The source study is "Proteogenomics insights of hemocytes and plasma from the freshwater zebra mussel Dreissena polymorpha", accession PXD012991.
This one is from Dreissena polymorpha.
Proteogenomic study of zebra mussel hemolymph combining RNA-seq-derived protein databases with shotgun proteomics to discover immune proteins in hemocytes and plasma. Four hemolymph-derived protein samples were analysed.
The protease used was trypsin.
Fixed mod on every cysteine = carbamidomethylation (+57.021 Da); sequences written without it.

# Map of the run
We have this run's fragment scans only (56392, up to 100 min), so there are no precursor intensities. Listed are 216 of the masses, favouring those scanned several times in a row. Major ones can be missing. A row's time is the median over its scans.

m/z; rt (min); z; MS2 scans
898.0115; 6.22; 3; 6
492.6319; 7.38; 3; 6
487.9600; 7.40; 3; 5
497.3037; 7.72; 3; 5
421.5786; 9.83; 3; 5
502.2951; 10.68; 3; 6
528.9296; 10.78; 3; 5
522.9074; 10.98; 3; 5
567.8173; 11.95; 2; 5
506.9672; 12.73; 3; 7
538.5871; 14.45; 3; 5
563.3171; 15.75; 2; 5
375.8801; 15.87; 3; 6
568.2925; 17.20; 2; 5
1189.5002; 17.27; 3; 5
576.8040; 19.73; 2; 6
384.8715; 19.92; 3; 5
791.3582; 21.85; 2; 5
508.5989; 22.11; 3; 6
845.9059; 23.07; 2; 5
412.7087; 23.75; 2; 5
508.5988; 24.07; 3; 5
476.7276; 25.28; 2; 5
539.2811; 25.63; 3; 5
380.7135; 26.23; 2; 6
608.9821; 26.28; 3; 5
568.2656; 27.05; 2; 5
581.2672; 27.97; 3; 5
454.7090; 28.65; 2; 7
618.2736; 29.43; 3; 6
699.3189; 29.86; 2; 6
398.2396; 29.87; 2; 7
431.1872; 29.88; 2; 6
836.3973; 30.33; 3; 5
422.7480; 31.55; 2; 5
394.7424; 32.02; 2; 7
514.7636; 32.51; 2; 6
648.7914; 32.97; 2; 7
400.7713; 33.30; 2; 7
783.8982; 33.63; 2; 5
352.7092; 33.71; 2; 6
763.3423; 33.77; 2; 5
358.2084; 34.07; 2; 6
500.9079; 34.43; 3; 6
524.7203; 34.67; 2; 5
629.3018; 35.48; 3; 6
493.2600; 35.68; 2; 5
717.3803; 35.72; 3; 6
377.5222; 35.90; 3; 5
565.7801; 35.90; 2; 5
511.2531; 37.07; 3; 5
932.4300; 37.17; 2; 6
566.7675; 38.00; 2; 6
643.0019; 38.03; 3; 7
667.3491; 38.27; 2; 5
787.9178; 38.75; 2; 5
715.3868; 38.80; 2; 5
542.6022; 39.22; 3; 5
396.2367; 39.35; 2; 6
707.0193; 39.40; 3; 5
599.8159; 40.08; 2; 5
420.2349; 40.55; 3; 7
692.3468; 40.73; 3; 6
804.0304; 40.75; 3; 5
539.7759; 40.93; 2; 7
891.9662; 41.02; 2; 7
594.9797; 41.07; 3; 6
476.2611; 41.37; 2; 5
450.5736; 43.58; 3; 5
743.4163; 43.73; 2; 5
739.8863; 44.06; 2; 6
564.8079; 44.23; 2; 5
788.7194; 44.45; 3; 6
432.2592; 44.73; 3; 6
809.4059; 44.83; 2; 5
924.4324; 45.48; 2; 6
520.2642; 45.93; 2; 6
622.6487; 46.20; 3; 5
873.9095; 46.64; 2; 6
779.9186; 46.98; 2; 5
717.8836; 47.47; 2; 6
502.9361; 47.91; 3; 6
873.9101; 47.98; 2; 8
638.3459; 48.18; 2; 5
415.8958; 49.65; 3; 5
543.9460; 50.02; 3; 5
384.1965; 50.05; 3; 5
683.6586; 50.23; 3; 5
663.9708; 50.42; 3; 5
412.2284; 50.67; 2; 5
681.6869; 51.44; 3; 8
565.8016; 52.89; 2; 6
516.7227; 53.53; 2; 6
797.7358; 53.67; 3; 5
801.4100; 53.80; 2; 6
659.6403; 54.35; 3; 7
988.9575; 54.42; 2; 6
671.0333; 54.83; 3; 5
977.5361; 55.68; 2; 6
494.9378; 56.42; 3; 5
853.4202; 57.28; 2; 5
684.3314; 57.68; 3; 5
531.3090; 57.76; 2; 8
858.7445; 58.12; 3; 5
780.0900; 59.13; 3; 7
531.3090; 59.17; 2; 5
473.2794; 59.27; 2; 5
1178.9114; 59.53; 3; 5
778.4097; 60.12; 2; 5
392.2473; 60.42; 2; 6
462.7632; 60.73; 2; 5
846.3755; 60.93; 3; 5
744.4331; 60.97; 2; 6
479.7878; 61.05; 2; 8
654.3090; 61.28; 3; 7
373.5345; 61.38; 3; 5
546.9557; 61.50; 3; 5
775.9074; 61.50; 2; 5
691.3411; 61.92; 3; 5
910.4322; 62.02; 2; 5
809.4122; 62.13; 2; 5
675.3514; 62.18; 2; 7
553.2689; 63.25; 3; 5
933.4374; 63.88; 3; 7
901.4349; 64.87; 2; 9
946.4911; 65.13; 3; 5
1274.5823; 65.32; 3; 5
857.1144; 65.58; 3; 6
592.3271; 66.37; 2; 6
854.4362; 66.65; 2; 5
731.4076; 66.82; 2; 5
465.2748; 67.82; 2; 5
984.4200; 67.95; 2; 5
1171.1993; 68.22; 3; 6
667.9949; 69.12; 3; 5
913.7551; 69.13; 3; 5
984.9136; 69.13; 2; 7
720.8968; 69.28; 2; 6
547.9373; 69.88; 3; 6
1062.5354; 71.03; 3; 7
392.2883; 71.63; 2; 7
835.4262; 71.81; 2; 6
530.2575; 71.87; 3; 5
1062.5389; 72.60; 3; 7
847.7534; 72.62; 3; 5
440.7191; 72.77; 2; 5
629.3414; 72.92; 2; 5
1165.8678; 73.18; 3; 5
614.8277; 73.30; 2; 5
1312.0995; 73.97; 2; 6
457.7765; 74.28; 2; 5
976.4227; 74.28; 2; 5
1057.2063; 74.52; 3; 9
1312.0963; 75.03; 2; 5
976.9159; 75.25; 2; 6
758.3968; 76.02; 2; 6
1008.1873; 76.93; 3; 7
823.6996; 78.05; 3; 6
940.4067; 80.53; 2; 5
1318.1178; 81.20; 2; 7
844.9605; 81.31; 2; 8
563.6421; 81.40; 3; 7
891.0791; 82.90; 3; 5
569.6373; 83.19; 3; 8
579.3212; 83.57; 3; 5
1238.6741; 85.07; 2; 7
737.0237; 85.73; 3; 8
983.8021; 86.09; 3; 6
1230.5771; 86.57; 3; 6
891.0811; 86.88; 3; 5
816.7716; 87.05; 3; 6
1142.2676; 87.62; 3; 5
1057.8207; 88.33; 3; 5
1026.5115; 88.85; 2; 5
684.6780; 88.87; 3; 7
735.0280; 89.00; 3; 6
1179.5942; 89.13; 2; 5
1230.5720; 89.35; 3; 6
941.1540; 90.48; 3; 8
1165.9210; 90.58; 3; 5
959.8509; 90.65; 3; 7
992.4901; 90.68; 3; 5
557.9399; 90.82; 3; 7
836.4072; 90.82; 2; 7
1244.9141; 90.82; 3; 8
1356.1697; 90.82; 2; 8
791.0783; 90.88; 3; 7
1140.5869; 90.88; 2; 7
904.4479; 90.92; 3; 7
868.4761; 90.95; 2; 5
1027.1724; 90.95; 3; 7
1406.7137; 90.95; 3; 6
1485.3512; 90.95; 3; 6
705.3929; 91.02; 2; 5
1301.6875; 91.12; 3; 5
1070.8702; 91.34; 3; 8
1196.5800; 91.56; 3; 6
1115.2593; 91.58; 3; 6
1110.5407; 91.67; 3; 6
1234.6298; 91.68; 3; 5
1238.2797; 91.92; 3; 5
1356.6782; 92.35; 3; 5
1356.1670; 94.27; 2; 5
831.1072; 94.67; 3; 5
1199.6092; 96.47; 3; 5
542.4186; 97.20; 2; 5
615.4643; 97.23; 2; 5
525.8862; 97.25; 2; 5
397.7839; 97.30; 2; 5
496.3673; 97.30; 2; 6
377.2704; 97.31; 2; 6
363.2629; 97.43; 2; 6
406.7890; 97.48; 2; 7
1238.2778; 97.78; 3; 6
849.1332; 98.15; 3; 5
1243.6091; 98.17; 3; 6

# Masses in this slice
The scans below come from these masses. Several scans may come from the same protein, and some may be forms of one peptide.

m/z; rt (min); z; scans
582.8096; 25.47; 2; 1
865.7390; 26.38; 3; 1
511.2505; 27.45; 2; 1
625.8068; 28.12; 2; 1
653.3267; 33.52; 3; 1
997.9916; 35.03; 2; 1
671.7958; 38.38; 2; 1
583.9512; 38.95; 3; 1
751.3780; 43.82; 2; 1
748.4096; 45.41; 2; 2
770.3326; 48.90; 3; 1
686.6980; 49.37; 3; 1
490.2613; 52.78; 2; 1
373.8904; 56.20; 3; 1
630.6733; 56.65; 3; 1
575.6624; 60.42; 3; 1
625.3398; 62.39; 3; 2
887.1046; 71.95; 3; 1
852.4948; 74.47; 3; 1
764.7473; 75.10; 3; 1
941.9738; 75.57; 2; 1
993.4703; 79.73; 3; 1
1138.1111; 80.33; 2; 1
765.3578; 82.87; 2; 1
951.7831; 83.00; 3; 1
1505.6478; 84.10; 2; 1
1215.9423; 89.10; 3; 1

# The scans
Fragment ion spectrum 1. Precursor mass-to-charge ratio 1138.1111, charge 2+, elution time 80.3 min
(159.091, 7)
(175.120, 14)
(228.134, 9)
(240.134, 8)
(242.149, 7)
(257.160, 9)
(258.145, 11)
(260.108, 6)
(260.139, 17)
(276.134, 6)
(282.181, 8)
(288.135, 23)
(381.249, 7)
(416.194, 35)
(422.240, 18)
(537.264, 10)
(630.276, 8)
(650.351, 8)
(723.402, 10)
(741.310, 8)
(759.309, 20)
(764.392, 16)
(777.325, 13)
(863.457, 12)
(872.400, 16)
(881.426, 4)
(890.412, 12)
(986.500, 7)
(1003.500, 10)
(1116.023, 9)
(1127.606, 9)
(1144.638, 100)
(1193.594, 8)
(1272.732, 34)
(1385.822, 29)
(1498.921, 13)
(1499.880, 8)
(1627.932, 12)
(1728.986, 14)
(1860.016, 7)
Proposed sequence: TWQMTEILKPAIVNLDFQK
Est. probability: 0.99
Peak annotations:
immonium W 159.091
int(NL) 228.134
y(2)-H2O 257.160
y(2)-NH3 258.145
int(QM) 260.108
a(2) 260.139
int(FQ) 276.134
int(PAI) 282.181
b(2) 288.135
int(PAIV) 381.249
b(3) 416.194
y(3) 422.240
y(4) 537.264
b(5)-H2O 630.276
y(5) 650.351
b(6)-H2O 759.309
y(6) 764.392
b(6) 777.325
y(7) 863.457
b(7)-H2O 872.400
b(7) 890.412
b(8) 1003.500
y(10)-NH3 1127.606
y(10) 1144.638
y(11) 1272.732
y(12) 1385.822
y(13) 1498.921
y(14) 1627.932
y(15) 1728.986
y(16) 1860.016

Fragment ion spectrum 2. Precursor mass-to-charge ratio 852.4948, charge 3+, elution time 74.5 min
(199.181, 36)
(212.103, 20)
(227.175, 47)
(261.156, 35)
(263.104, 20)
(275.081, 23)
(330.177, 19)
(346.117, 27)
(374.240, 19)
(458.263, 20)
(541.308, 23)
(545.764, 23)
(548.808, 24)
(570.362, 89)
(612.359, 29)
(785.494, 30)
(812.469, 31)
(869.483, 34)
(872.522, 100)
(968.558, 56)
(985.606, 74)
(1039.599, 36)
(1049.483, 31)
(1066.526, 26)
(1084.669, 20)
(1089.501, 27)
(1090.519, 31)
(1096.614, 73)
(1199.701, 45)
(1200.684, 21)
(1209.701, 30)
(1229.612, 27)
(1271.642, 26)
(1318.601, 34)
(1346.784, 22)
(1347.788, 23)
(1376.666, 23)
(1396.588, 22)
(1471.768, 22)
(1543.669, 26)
Proposed sequence: KLTQQNVGVAGLFDVLSSKPVLNK
Est. probability: 0.90
Peak annotations:
y(2) 261.156
int(FD) 263.104
y(3) 374.240
b(11) 2+ 548.808
y(5) 570.362
y(7) 785.494
b(7) 812.469
b(8) 869.483
y(8) 872.522
b(9) 968.558
y(9) 985.606
b(10) 1039.599
y(10) 1084.669
b(11) 1096.614
y(11) 1199.701
b(12) 1209.701
y(12) 1346.784
y(12) 13C 1347.788
b(14) 1471.768

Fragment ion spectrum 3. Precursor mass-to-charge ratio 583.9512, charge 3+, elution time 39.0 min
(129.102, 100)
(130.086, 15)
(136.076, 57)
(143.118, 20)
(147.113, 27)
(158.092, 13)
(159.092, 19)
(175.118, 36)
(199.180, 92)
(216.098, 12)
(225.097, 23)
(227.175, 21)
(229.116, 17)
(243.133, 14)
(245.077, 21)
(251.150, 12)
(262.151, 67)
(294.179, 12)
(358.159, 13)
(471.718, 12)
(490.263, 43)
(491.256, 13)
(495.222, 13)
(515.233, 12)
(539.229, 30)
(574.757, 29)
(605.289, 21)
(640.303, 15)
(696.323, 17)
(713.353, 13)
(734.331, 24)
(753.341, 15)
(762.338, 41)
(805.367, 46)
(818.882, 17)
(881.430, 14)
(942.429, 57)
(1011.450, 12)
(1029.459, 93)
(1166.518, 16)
Proposed sequence: LLDELHSHAEDVESR
Est. probability: 0.99
Peak annotations:
y(1)-NH3 158.092
y(1) 175.118
a(2) 199.180
int(HS) 225.097
b(2) 227.175
int(EL) 243.133
int(DE) 245.077
int(LH) 251.150
y(2) 262.151
int(LDE) 358.159
y(8) 2+ 471.718
y(4) 490.263
int(DELH) 495.222
y(9) 2+ 515.233
y(10)-H2O 2+ 574.757
y(5) 605.289
y(11) 2+ 640.303
y(6) 734.331
y(13)-H2O 2+ 753.341
y(13) 2+ 762.338
y(7) 805.367
y(14) 2+ 818.882
y(8) 942.429
y(9)-H2O 1011.450
y(9) 1029.459
y(10) 1166.518

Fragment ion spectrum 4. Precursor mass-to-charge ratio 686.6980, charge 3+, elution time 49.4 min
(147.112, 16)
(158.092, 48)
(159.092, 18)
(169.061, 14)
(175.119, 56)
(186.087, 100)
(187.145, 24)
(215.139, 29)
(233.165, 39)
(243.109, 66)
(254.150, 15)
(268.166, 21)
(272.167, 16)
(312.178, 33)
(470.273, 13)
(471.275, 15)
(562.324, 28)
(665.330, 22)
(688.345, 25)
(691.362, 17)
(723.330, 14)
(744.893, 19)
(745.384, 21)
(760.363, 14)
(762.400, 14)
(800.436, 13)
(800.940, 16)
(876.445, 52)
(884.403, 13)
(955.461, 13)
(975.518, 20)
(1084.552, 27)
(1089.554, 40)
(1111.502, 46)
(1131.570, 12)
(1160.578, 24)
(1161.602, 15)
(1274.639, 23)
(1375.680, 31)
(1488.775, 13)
Proposed sequence: NAGLTILTNANVNAEHIHR
Est. probability: 0.99
Peak annotations:
a(2) 158.092
b(2)-NH3 169.061
y(1) 175.119
b(2) 186.087
int(LT-CO) 187.145
int(LT) 215.139
b(3) 243.109
y(2) 312.178
y(4) 562.324
y(12) 2+ 688.345
y(5) 691.362
y(13) 2+ 744.893
y(6)-NH3 745.384
y(6) 762.400
y(7) 876.445
y(8) 975.518
y(9) 1089.554
y(10) 1160.578
y(11) 1274.639
y(12) 1375.680
y(13) 1488.775

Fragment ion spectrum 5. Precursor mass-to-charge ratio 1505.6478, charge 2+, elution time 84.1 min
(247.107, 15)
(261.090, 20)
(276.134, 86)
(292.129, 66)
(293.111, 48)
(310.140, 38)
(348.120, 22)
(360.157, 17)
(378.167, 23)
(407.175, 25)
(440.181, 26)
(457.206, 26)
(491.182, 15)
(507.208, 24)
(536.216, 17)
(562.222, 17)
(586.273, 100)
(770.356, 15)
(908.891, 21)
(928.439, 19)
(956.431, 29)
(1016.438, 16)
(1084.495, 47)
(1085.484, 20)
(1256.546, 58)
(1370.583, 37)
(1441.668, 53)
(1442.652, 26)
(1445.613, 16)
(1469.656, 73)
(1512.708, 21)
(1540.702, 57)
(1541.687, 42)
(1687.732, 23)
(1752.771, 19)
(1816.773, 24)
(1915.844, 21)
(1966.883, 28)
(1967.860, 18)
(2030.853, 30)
Proposed sequence: no reliable match

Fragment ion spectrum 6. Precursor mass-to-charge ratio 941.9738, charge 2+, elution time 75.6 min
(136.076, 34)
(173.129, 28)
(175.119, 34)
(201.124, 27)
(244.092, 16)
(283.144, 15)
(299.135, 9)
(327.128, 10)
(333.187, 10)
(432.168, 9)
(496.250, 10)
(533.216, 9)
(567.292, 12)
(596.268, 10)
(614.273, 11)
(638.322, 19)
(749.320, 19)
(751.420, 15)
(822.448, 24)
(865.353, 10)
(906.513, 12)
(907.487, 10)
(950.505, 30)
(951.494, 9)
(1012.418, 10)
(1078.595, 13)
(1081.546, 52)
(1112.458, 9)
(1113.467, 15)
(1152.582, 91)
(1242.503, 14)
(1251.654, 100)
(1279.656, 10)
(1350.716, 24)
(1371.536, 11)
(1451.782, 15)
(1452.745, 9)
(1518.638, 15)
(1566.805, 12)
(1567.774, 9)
Proposed sequence: STQDTVVAMQALAAYSAR
Est. probability: 0.99
Peak annotations:
immonium Y 136.076
int(TV-CO) 173.129
y(1) 175.119
int(TV) 201.124
int(QD) 244.092
b(3)-H2O 299.135
y(3) 333.187
b(4) 432.168
y(4) 496.250
b(5) 533.216
y(5) 567.292
b(6)-H2O 614.273
y(6) 638.322
y(7) 751.420
y(8) 822.448
y(9) 950.505
y(10) 1081.546
y(11) 1152.582
y(12) 1251.654
y(13) 1350.716
y(14) 1451.782
y(15) 1566.805

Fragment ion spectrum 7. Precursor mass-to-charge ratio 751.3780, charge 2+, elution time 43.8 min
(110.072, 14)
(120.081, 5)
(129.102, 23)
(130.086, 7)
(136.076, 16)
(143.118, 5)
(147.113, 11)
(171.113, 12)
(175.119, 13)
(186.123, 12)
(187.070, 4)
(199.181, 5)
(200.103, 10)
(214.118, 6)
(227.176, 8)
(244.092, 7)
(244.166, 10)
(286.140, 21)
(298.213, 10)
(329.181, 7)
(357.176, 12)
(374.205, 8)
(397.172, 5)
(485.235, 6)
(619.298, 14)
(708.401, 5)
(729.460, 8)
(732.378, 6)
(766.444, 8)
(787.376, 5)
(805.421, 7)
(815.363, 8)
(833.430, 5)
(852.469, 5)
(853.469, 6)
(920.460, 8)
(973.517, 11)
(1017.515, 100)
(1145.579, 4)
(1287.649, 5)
Proposed sequence: LGDAQPSTIAQNMR
Est. probability: 0.99
Peak annotations:
a(2) 143.118
b(2) 171.113
y(1) 175.119
int(DA) 187.070
int(AQ) 200.103
int(GDA) 244.092
b(3) 286.140
a(4) 329.181
b(4) 357.176
b(5) 485.235
y(5) 619.298
y(6) 732.378
y(7) 833.430
y(8) 920.460
y(9) 1017.515
y(10) 1145.579

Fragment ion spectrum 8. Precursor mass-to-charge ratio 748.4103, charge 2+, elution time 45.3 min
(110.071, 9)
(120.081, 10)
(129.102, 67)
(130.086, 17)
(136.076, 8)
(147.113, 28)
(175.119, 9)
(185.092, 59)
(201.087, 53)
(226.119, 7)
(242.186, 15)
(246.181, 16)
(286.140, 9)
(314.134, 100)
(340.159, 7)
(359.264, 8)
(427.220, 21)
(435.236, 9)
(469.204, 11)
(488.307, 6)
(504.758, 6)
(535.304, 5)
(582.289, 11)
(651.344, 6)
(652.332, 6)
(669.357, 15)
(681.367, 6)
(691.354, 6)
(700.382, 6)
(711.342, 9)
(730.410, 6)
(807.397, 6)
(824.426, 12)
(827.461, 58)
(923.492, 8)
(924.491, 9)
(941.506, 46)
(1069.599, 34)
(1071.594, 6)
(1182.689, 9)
Proposed sequence: (ac)-AAEIKNPNQELVK
Est. probability: 0.99
Peak annotations:
y(1)-H2O 129.102
y(1)-NH3 130.086
y(1) 147.113
b(2) 185.092
int(AE) 201.087
int(IK) 242.186
y(2) 246.181
a(3) 286.140
b(3) 314.134
int(PNQ) 340.159
y(3) 359.264
b(4) 427.220
int(PNQE) 469.204
y(4) 488.307
b(9) 2+ 504.758
y(9) 2+ 535.304
int(PNQEL) 582.289
b(6)-H2O 651.344
b(6)-NH3 652.332
b(6) 669.357
y(6) 730.410
y(7) 827.461
y(8)-H2O 923.492
y(8)-H2O 13C 924.491
y(8) 941.506
y(9) 1069.599
y(10) 1182.689

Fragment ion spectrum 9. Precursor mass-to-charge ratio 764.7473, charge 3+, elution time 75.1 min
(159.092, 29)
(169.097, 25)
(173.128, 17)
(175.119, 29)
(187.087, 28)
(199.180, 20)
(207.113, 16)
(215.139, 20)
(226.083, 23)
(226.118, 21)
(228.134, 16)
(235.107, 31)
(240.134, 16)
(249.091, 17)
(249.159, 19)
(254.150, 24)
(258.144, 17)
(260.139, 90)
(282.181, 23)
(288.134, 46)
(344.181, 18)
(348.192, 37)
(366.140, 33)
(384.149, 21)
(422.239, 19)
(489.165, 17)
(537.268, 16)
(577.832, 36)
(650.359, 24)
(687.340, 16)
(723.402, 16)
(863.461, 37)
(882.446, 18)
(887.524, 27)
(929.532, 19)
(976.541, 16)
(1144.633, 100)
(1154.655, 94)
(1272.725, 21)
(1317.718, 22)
Proposed sequence: TWQM(ox)TEILKPAIVNLDFQK as its M+1 isotope
Est. probability: 0.90
Peak annotations:
immonium W 159.092
y(2)-NH3 258.144
a(2) 260.139
int(PAI) 282.181
b(2) 288.134
int(TEI) 344.181
y(3) 422.239
y(4) 537.268
y(7) 863.461
y(8) 976.541
y(10) 1144.633
y(11) 1272.725

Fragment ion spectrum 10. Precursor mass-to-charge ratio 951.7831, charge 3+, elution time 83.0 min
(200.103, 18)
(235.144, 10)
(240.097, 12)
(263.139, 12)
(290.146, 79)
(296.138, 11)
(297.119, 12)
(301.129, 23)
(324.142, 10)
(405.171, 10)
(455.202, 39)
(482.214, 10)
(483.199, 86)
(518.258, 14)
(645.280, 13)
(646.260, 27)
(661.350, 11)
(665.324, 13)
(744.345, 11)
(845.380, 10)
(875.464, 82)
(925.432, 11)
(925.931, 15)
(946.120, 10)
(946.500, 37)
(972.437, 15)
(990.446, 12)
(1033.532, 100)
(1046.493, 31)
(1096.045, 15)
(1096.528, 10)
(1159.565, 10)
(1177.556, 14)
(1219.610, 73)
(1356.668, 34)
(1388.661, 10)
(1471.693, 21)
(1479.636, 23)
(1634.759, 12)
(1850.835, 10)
Proposed sequence: QAGGWYVLETNYDHWSAPLFLDDR
Est. probability: 0.99
Peak annotations:
b(2) 200.103
int(YV-CO) 235.144
b(3)-NH3 240.097
int(YV) 263.139
y(2) 290.146
b(4)-H2O 296.138
b(4)-NH3 297.119
int(GGW) 301.129
y(3) 405.171
b(5)-H2O 482.214
b(5)-NH3 483.199
y(4) 518.258
b(6)-H2O 645.280
b(6)-NH3 646.260
y(5) 665.324
b(7)-H2O 744.345
y(7) 875.464
y(15) 2+ 925.432
y(15) 2+ 13C 925.931
y(8) 946.500
y(9) 1033.532
y(17) 2+ 1046.493
y(19) 2+ 1177.556
y(10) 1219.610
y(11) 1356.668
y(12) 1471.693
y(13) 1634.759

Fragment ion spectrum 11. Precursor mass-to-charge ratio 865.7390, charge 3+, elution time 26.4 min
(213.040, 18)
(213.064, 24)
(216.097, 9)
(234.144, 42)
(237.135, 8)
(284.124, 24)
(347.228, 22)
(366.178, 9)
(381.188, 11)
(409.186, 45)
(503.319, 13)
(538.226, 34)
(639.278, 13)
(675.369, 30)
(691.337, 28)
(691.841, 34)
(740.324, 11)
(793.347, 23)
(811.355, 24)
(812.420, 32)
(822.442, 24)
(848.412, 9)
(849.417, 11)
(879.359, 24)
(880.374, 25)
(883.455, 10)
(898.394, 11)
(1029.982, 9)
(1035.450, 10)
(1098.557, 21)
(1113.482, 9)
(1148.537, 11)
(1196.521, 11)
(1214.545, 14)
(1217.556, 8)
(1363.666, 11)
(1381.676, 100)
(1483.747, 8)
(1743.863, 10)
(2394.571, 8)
Proposed sequence: GDVHETTASSQTPADSQAHGDGVLSK
Est. probability: 0.99
Peak annotations:
int(SQ) 216.097
y(2) 234.144
int(VH) 237.135
int(PAD) 284.124
y(3) 347.228
int(VHE) 366.178
a(4) 381.188
b(4) 409.186
y(5) 503.319
b(5) 538.226
b(6) 639.278
y(7) 675.369
y(14) 2+ 691.337
y(14) 2+ 13C 691.841
b(7) 740.324
b(8)-H2O 793.347
b(8) 811.355
y(8) 812.420
y(17) 2+ 849.417
b(9)-H2O 880.374
y(9) 883.455
b(9) 898.394
y(11) 1098.557
b(11) 1113.482
b(12)-H2O 1196.521
b(12) 1214.545
y(14)-H2O 1363.666
y(14) 1381.676

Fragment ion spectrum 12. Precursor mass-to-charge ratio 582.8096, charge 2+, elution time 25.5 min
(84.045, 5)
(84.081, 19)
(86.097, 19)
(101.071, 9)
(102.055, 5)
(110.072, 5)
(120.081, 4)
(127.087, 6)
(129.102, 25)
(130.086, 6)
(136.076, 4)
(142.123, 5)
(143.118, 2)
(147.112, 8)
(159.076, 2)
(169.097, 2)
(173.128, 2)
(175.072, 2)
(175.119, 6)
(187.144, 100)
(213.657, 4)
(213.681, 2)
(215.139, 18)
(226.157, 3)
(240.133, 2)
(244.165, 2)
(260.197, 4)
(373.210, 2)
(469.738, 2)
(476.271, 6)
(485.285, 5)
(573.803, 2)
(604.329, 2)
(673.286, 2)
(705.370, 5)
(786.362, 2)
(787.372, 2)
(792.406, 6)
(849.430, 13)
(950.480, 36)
Proposed sequence: TITGSTQSEIK
Est. probability: 0.75
Peak annotations:
immonium E-H2O 84.045
immonium K-NH3 84.081
immonium L/I 86.097
immonium Q 101.071
immonium E 102.055
y(1)-H2O 129.102
y(1)-NH3 130.086
y(1) 147.112
int(TG) 159.076
a(2) 187.144
b(2) 215.139
y(2) 260.197
b(4) 373.210
y(4) 476.271
precursor-H2O 2+ 573.803
y(5) 604.329
y(6) 705.370
y(7) 792.406
y(8) 849.430
y(9) 950.480

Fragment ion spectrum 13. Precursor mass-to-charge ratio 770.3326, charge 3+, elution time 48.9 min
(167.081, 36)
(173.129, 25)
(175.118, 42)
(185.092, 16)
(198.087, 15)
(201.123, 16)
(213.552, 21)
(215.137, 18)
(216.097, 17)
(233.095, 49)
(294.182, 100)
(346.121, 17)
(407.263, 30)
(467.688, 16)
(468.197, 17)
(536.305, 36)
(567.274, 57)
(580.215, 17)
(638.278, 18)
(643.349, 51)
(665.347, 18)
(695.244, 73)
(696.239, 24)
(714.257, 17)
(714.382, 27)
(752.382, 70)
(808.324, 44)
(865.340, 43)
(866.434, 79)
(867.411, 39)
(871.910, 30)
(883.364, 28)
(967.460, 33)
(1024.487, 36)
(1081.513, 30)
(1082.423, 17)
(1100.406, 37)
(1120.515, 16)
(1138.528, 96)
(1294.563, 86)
Proposed sequence: EMEAHDLGCGAGGGTNSEEIFK
Est. probability: 0.99
Peak annotations:
int(TN-H2O) 198.087
int(TN) 216.097
a(2) 233.095
y(2) 294.182
int(SEE) 346.121
y(3) 407.263
y(4) 536.305
b(5)-H2O 580.215
y(5) 665.347
b(6)-H2O 695.244
y(6) 752.382
b(7)-H2O 808.324
b(8)-H2O 865.340
y(7) 866.434
b(8) 883.364
y(8) 967.460
y(9) 1024.487
y(10) 1081.513
b(10) 1100.406
y(11)-H2O 1120.515
y(11) 1138.528

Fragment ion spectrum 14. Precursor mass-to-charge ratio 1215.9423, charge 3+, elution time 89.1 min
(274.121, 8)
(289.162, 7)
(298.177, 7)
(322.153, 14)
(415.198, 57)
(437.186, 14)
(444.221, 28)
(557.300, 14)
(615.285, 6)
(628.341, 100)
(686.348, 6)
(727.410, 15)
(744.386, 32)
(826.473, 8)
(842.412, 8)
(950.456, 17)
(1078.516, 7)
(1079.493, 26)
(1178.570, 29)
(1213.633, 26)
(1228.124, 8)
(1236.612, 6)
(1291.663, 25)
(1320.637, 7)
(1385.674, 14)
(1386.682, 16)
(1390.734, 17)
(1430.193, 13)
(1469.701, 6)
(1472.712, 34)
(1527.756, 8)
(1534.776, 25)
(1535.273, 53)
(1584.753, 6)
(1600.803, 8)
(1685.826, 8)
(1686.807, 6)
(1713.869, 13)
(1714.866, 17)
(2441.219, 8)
Proposed sequence: DIWYPLSMADNLALEEALKSGDCNIVVPIEGGR
Est. probability: 0.90
Peak annotations:
y(3) 289.162
int(PLS) 298.177
b(3) 415.198
y(6) 628.341
y(7) 727.410
y(8) 826.473
y(11) 1213.633
y(13) 1385.674
y(13) 13C 1386.682
y(14) 1472.712
y(29) 2+ 1534.776
y(29) 2+ 13C 1535.273
y(15) 1600.803
y(16) 1713.869
y(16) 13C 1714.866

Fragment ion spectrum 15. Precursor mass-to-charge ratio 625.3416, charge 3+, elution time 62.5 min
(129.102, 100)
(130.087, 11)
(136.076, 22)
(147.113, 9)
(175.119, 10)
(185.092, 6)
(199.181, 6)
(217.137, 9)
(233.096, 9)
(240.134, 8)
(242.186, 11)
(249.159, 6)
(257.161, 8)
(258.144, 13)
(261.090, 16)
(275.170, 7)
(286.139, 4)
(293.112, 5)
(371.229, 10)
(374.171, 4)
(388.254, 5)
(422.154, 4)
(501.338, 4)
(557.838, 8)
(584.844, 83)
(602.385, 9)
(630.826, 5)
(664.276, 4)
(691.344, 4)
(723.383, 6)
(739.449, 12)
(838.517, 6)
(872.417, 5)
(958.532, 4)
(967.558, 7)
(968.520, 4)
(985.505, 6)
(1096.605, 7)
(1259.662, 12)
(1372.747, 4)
Proposed sequence: LKEMIYEEVHTLIQK
Est. probability: 0.99
Peak annotations:
y(1)-H2O 129.102
y(1)-NH3 130.087
immonium Y 136.076
y(1) 147.113
b(2) 242.186
y(2)-H2O 257.161
y(2)-NH3 258.144
y(2) 275.170
b(3) 371.229
int(EMI) 374.171
y(3) 388.254
int(YEE) 422.154
y(4) 501.338
y(5) 602.385
y(6) 739.449
y(7) 838.517
y(8) 967.558
y(9) 1096.605
y(10) 1259.662
y(11) 1372.747

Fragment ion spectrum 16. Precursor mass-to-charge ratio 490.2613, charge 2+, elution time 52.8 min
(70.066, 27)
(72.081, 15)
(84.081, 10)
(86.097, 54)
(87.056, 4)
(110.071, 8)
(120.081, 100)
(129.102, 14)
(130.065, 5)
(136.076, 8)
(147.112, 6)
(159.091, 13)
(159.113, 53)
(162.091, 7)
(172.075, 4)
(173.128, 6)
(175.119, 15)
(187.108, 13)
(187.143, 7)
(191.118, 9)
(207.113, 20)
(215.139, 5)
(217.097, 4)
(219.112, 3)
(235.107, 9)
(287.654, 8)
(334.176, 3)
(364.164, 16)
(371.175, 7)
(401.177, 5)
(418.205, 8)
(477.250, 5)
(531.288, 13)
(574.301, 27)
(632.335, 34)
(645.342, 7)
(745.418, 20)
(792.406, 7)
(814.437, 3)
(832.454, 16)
Proposed sequence: FSLTINER
Est. probability: 0.90
Peak annotations:
immonium L/I 86.097
immonium N 87.056
immonium F 120.081
y(1) 175.119
int(LT-CO) 187.143
a(2) 207.113
int(LT) 215.139
b(2)-H2O 217.097
b(2) 235.107
y(3)-NH3 401.177
y(3) 418.205
y(4) 531.288
y(5) 632.335
y(6) 745.418
y(7)-H2O 814.437
y(7) 832.454

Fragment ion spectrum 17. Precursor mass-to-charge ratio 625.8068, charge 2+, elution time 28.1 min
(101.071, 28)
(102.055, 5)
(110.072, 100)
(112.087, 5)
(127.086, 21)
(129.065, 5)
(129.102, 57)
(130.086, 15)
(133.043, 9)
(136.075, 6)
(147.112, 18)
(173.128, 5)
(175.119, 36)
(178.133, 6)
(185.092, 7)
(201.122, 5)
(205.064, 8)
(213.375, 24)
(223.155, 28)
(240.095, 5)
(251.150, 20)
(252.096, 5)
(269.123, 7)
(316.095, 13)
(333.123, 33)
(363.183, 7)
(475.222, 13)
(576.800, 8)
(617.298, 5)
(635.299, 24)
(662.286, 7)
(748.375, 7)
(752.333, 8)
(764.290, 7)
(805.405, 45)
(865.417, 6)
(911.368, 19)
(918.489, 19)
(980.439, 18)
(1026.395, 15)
Proposed sequence: M(ox)GQLGIGSQSEK
Est. probability: 0.99
Peak annotations:
immonium Q 101.071
immonium E 102.055
y(1)-H2O 129.102
y(1)-NH3 130.086
y(1) 147.112
b(2) 205.064
b(3)-CH4SO 269.123
b(3)-NH3 316.095
b(3) 333.123
y(3) 363.183
precursor-NH3 2+ 617.298
y(6) 635.299
y(7) 748.375
y(8) 805.405
y(9) 918.489

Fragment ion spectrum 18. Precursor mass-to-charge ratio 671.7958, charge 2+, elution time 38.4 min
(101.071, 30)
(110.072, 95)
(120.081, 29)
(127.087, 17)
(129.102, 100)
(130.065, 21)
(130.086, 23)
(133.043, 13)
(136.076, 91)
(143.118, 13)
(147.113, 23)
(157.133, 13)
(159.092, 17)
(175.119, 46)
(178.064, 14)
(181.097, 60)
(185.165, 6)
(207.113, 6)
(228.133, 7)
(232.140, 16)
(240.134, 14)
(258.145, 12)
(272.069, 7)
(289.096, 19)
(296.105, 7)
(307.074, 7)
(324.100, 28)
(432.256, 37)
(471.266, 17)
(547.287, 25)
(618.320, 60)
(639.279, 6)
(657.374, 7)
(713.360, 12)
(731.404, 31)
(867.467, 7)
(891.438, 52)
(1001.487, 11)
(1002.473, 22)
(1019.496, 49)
Proposed sequence: YCQCIADTVGR
Est. probability: 0.99
Peak annotations:
immonium Q 101.071
immonium C(cam) 133.043
immonium Y 136.076
y(1) 175.119
y(2) 232.140
int(TVG-H2O) 240.134
int(TVG) 258.145
int(CQ) 289.096
a(2) 296.105
b(2) 324.100
y(4) 432.256
y(5) 547.287
y(6) 618.320
y(7) 731.404
y(8) 891.438
y(9)-H2O 1001.487
y(9)-NH3 1002.473
y(9) 1019.496

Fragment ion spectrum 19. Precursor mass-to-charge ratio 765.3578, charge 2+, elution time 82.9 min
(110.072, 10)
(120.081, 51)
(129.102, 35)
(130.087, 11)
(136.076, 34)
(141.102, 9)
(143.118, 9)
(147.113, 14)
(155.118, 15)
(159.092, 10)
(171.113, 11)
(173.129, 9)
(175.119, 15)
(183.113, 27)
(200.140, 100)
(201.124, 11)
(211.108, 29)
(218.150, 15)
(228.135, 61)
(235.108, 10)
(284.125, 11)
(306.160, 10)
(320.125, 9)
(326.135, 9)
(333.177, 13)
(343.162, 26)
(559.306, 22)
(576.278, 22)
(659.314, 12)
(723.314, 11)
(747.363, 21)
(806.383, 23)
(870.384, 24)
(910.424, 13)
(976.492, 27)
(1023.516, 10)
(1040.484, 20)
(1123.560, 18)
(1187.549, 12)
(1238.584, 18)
Proposed sequence: NLDFGLFM(ox)GWDAK
Est. probability: 0.99
Peak annotations:
immonium F 120.081
y(1)-H2O 129.102
y(1)-NH3 130.087
int(GL-CO) 143.118
y(1) 147.113
immonium W 159.092
int(GL) 171.113
a(2) 200.140
y(2)-NH3 201.124
b(2)-NH3 211.108
y(2) 218.150
b(2) 228.135
int(DFG) 320.125
b(3)-NH3 326.135
y(3) 333.177
b(3) 343.162
y(5) 576.278
y(6)-CH4SO 659.314
y(6) 723.314
y(7)-CH4SO 806.383
y(7) 870.384
y(9)-CH4SO 976.492
y(9) 1040.484
y(10)-CH4SO 1123.560
y(10) 1187.549
y(11)-CH4SO 1238.584

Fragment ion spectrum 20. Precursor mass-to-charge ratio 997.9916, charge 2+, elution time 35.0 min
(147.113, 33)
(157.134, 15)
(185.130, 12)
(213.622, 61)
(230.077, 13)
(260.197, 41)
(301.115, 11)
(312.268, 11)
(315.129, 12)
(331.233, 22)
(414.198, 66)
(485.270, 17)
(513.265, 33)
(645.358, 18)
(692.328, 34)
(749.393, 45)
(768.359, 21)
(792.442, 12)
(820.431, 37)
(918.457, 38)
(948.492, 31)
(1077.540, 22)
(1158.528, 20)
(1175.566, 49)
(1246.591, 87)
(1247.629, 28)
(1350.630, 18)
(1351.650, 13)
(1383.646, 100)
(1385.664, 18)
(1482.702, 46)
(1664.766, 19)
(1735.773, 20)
Proposed sequence: IANDVVHAQESGENAEAIK
Est. probability: 0.99
Peak annotations:
y(1) 147.113
a(2) 157.134
b(2) 185.130
int(ND) 230.077
y(2) 260.197
int(AND) 301.115
int(ENA) 315.129
y(3) 331.233
b(4) 414.198
a(5) 485.270
b(5) 513.265
y(6) 645.358
y(13) 2+ 692.328
b(7) 749.393
b(15) 2+ 768.359
a(8) 792.442
b(8) 820.431
y(9) 918.457
b(9) 948.492
b(10) 1077.540
y(11)-NH3 1158.528
y(11) 1175.566
y(12) 1246.591
b(13) 1350.630
y(13) 1383.646
y(14) 1482.702
b(16) 1664.766
b(17) 1735.773

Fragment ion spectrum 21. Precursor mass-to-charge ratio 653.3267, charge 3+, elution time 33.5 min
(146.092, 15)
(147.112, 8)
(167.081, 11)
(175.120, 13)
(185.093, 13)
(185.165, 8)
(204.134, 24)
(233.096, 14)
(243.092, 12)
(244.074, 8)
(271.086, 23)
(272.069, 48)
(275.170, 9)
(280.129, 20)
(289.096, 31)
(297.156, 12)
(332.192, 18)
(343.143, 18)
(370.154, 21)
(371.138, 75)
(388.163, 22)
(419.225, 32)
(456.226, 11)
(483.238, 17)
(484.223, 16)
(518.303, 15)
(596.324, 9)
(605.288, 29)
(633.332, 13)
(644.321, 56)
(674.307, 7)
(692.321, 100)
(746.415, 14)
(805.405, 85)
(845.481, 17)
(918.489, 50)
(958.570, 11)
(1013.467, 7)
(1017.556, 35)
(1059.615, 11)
Proposed sequence: EMACGVNHTIVIDSQKR
Est. probability: 0.90
Peak annotations:
y(1) 175.120
a(2) 233.096
int(ACG) 289.096
int(ACGV) 388.163
y(4) 518.303
y(5) 633.332
y(6) 746.415
y(14)-NH3 2+ 805.405
y(7) 845.481
y(8) 958.570
y(9) 1059.615

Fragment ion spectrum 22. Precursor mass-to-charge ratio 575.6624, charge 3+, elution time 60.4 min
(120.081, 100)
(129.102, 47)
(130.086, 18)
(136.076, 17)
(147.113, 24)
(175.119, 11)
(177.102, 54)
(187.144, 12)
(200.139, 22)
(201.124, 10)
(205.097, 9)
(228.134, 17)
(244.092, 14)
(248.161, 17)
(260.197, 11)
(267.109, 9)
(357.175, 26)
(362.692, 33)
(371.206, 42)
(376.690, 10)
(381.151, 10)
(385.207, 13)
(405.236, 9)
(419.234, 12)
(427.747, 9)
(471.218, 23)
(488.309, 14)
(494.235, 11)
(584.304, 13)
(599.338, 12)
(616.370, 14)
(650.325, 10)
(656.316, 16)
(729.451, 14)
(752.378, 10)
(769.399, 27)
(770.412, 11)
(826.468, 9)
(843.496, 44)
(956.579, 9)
Proposed sequence: FKHENIINIQDIIK
Est. probability: 0.99
Peak annotations:
immonium F 120.081
y(1)-H2O 129.102
y(1)-NH3 130.086
y(1) 147.113
y(3) 2+ 187.144
int(NI-CO) 200.139
int(NI) 228.134
int(EN) 244.092
y(2) 260.197
int(HE) 267.109
int(ENI) 357.175
b(6)-NH3 2+ 376.690
int(HEN) 381.151
b(6) 2+ 385.207
int(NIQD) 471.218
y(4) 488.309
int(HENI) 494.235
y(5)-NH3 599.338
y(5) 616.370
b(5) 656.316
y(6) 729.451
b(6)-NH3 752.378
b(6) 769.399
y(7)-NH3 826.468
y(7) 843.496
y(8) 956.579

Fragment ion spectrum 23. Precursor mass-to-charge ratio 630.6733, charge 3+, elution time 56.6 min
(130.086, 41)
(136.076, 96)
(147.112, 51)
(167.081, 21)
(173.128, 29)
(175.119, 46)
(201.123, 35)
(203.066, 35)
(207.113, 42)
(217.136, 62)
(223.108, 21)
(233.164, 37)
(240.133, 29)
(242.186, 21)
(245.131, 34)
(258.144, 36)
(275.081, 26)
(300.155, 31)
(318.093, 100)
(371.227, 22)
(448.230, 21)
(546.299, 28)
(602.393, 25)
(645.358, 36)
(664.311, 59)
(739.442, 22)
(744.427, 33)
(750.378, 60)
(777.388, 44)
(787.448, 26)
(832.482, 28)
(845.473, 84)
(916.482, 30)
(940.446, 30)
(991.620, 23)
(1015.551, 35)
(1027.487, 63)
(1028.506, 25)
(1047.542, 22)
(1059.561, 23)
Compared with scan 15, the neutral mass is about 16.00 Da heavier. Recurring here: that scan's b(2), b(3), y(1), y(5) and y(6).
Proposed sequence: LKEM(ox)IYEEVHTLIQK
Est. probability: 0.90
Peak annotations:
y(1)-NH3 130.086
immonium Y 136.076
y(1) 147.112
b(2) 242.186
y(2)-NH3 258.144
b(3) 371.227
y(5) 602.393
y(6) 739.442
b(6)-NH3 777.388
Probably co-isolated: SDDVTVDAGLAAK, charge 2, m/z 631.32; its peaks: b(2) 203.066, b(3) 318.093, y(7) 645.358, y(8) 744.427, y(9) 845.473, y(11) 1059.561

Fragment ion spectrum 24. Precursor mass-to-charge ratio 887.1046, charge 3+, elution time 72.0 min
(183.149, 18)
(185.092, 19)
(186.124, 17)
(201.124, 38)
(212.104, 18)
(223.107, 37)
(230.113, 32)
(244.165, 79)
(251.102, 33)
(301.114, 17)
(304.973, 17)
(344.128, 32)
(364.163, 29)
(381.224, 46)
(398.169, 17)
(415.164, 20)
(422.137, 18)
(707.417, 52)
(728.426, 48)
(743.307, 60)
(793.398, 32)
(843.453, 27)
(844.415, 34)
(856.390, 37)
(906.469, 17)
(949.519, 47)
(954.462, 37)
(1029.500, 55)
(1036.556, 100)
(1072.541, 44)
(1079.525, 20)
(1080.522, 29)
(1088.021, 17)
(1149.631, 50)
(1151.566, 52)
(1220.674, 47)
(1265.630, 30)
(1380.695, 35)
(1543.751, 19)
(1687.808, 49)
Proposed sequence: QTMADNVLVGSYCALSNQGGLVHPK
Est. probability: 0.99
Peak annotations:
int(LS) 201.124
b(2)-H2O 212.104
int(SY-CO) 223.107
b(2) 230.113
y(2) 244.165
int(SY) 251.102
int(ADN) 301.114
b(3)-NH3 344.128
y(3) 381.224
b(4)-NH3 415.164
y(7) 707.417
b(7)-NH3 743.307
y(16) 2+ 844.415
b(8)-NH3 856.390
y(9) 949.519
b(9)-H2O 954.462
b(10) 1029.500
y(10) 1036.556
y(11) 1149.631
y(12) 1220.674
y(13) 1380.695
y(14) 1543.751
y(16) 1687.808

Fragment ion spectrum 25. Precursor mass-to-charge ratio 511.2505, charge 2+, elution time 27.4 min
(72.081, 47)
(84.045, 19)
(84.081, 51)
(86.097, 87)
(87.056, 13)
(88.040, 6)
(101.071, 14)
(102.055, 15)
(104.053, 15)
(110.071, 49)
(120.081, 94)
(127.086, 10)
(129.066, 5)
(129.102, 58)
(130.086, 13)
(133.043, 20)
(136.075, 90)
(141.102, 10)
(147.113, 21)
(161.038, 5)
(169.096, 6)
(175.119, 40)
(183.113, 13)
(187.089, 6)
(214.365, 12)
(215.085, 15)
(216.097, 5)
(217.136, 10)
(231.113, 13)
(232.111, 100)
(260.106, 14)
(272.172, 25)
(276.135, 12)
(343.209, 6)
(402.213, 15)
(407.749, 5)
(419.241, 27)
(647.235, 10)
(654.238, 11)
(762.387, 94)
Proposed sequence: CVSQQPFR
Est. probability: 0.80
Peak annotations:
immonium V 72.081
immonium Q-NH3 84.045
immonium Q 101.071
immonium F 120.081
a(1) 133.043
y(1) 175.119
int(SQ) 216.097
a(2) 232.111
b(2) 260.106
y(3)-NH3 402.213
y(3) 419.241
y(6) 762.387

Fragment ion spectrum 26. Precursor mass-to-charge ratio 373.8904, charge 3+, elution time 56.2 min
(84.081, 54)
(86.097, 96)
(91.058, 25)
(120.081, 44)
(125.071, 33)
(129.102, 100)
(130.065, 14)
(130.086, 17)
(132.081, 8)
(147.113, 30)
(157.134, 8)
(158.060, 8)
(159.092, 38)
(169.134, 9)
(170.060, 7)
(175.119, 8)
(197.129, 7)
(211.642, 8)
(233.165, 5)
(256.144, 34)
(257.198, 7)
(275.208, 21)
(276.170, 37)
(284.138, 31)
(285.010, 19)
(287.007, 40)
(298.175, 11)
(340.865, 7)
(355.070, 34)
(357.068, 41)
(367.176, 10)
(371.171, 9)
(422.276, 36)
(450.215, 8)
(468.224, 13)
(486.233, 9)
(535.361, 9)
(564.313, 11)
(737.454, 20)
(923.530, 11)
Proposed sequence: VPWTTIFKK
Est. probability: 0.99
Peak annotations:
immonium K-NH3 84.081
immonium L/I 86.097
immonium F 120.081
y(1)-H2O 129.102
y(1)-NH3 130.086
y(1) 147.113
immonium W 159.092
a(2) 169.134
b(2) 197.129
y(3) 2+ 211.642
y(2)-H2O 257.198
y(2) 275.208
y(8) 3+ 340.865
y(3) 422.276
int(PWTT) 486.233
y(4) 535.361
y(6) 737.454
y(7) 923.530

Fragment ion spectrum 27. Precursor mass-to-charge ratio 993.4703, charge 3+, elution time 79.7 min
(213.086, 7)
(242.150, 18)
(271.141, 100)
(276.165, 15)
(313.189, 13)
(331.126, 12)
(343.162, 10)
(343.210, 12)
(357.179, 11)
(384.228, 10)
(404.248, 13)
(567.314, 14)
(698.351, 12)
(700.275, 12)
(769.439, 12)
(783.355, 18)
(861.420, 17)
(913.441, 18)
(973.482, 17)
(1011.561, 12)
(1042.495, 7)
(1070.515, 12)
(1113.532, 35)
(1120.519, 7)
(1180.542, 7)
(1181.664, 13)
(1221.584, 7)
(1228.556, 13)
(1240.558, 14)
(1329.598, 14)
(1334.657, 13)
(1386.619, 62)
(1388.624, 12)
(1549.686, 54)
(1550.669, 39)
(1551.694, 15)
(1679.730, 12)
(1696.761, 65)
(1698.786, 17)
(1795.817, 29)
Proposed sequence: AQALQDLTDNLVFYGTDAENTMYKEK
Est. probability: 0.99
Peak annotations:
int(LQ) 242.150
b(3) 271.141
int(QAL) 313.189
int(TDN) 331.126
int(DNL) 343.162
int(LQD) 357.179
b(4) 384.228
y(3) 404.248
y(4) 567.314
y(5) 698.351
y(7) 913.441
y(8) 1042.495
b(10) 1070.515
y(9) 1113.532
y(10) 1228.556
y(11) 1329.598
y(12) 1386.619
y(13) 1549.686
y(14)-NH3 1679.730
y(14) 1696.761
y(15) 1795.817

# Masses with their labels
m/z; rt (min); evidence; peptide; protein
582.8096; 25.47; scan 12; TITGSTQSEIK (uncertain); -
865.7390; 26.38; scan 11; GDVHETTASSQTPADSQAHGDGVLSK; Serine/threonine-protein phosphatase 6 regulatory subunit 3 (A0A9D4N859)
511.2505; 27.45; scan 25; CVSQQPFR (uncertain); Chitinase (A0A9D4DZV5), if the peptide is right
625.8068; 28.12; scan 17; M(ox)GQLGIGSQSEK; RCC1-like domain-containing protein (A0A9D4EIG8)
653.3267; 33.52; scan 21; EMACGVNHTIVIDSQKR; RCC1-like domain-containing protein (A0A9D4EIG8)
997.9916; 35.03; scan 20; IANDVVHAQESGENAEAIK; Serine/threonine-protein phosphatase 6 regulatory subunit 3 (A0A9D4N859)
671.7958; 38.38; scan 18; YCQCIADTVGR; DDHD domain-containing protein (A0A9D4M858)
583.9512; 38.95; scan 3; LLDELHSHAEDVESR; Uncharacterized protein (A0A9D4GWT8)
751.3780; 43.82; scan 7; LGDAQPSTIAQNMR; EIF6
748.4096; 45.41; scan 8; (ac)-AAEIKNPNQELVK; Mitogen-activated protein kinase (A0A9D4MWR7)
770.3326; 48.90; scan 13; EMEAHDLGCGAGGGTNSEEIFK; NTR domain-containing protein (A0A9D4JWL6)
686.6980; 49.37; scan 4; NAGLTILTNANVNAEHIHR; NTR domain-containing protein (A0A9D4JWL6)
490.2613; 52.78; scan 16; FSLTINER; Acid ceramidase (A0A9D4K9A5)
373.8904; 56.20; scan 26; VPWTTIFKK; Mitogen-activated protein kinase (A0A9D4MWR7)
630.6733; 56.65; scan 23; LKEM(ox)IYEEVHTLIQK; Mitogen-activated protein kinase (A0A9D4MWR7)
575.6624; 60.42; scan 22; FKHENIINIQDIIK; Mitogen-activated protein kinase (A0A9D4MWR7)
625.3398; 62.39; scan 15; LKEMIYEEVHTLIQK; Mitogen-activated protein kinase (A0A9D4MWR7)
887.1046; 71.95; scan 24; QTMADNVLVGSYCALSNQGGLVHPK; EIF6
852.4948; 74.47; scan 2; KLTQQNVGVAGLFDVLSSKPVLNK; Acid ceramidase (A0A9D4K9A5)
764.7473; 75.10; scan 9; TWQM(ox)TEILKPAIVNLDFQK as its M+1 isotope; Acid ceramidase (A0A9D4K9A5)
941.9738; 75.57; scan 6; STQDTVVAMQALAAYSAR; NTR domain-containing protein (A0A9D4JWL6)
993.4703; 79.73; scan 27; AQALQDLTDNLVFYGTDAENTMYKEK; Uncharacterized protein (A0A9D4GWT8)
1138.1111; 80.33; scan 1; TWQMTEILKPAIVNLDFQK; Acid ceramidase (A0A9D4K9A5)
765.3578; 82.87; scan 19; NLDFGLFM(ox)GWDAK; Acid ceramidase (A0A9D4K9A5)
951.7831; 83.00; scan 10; QAGGWYVLETNYDHWSAPLFLDDR; Acid ceramidase (A0A9D4K9A5)
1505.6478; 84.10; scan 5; no label; -
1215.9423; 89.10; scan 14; DIWYPLSMADNLALEEALKSGDCNIVVPIEGGR; DDHD domain-containing protein (A0A9D4M858)

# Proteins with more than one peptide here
- Scans 1, 2, 9, 10, 16 and 19: 5 peptides of Acid ceramidase (DPMN_108681, A0A9D4K9A5). These scans cover residues 168-180, 183-201, 227-234, 317-340 and 350-373 of its 402 residues.
- Scans 3 and 27: 2 peptides of Uncharacterized protein (DPMN_126289, A0A9D4GWT8). These scans cover residues 275-289 and 304-329 of its 737 residues.
- Scans 4, 6 and 13: 3 peptides of NTR domain-containing protein (DPMN_128611, A0A9D4JWL6). These scans cover residues 77-117 and 768-785 of its 1228 residues.
- Scans 7 and 24: 2 peptides of Eukaryotic translation initiation factor 6 (EIF6, A0A9D4EBS8). These scans cover residues 140-164 and 224-237 of its 330 residues.
- Scans 8, 15, 22, 23 and 26: 4 peptides of Mitogen-activated protein kinase (DPMN_007746, A0A9D4MWR7). These scans cover residues 2-14, 77-90, 272-280 and 395-409 of its 416 residues.
- Scans 11 and 20: 2 peptides of Serine/threonine-protein phosphatase 6 regulatory subunit 3 (DPMN_013024, A0A9D4N859). These scans cover residues 170-188 and 643-668 of its 759 residues.
- Scans 14 and 18: 2 peptides of DDHD domain-containing protein (DPMN_034193, A0A9D4M858). These scans cover residues 273-305 and 540-550 of its 1103 residues.
- Scans 17 and 21: 2 peptides of RCC1-like domain-containing protein (DPMN_157672, A0A9D4EIG8). These scans cover residues 192-203 and 295-311 of its 481 residues.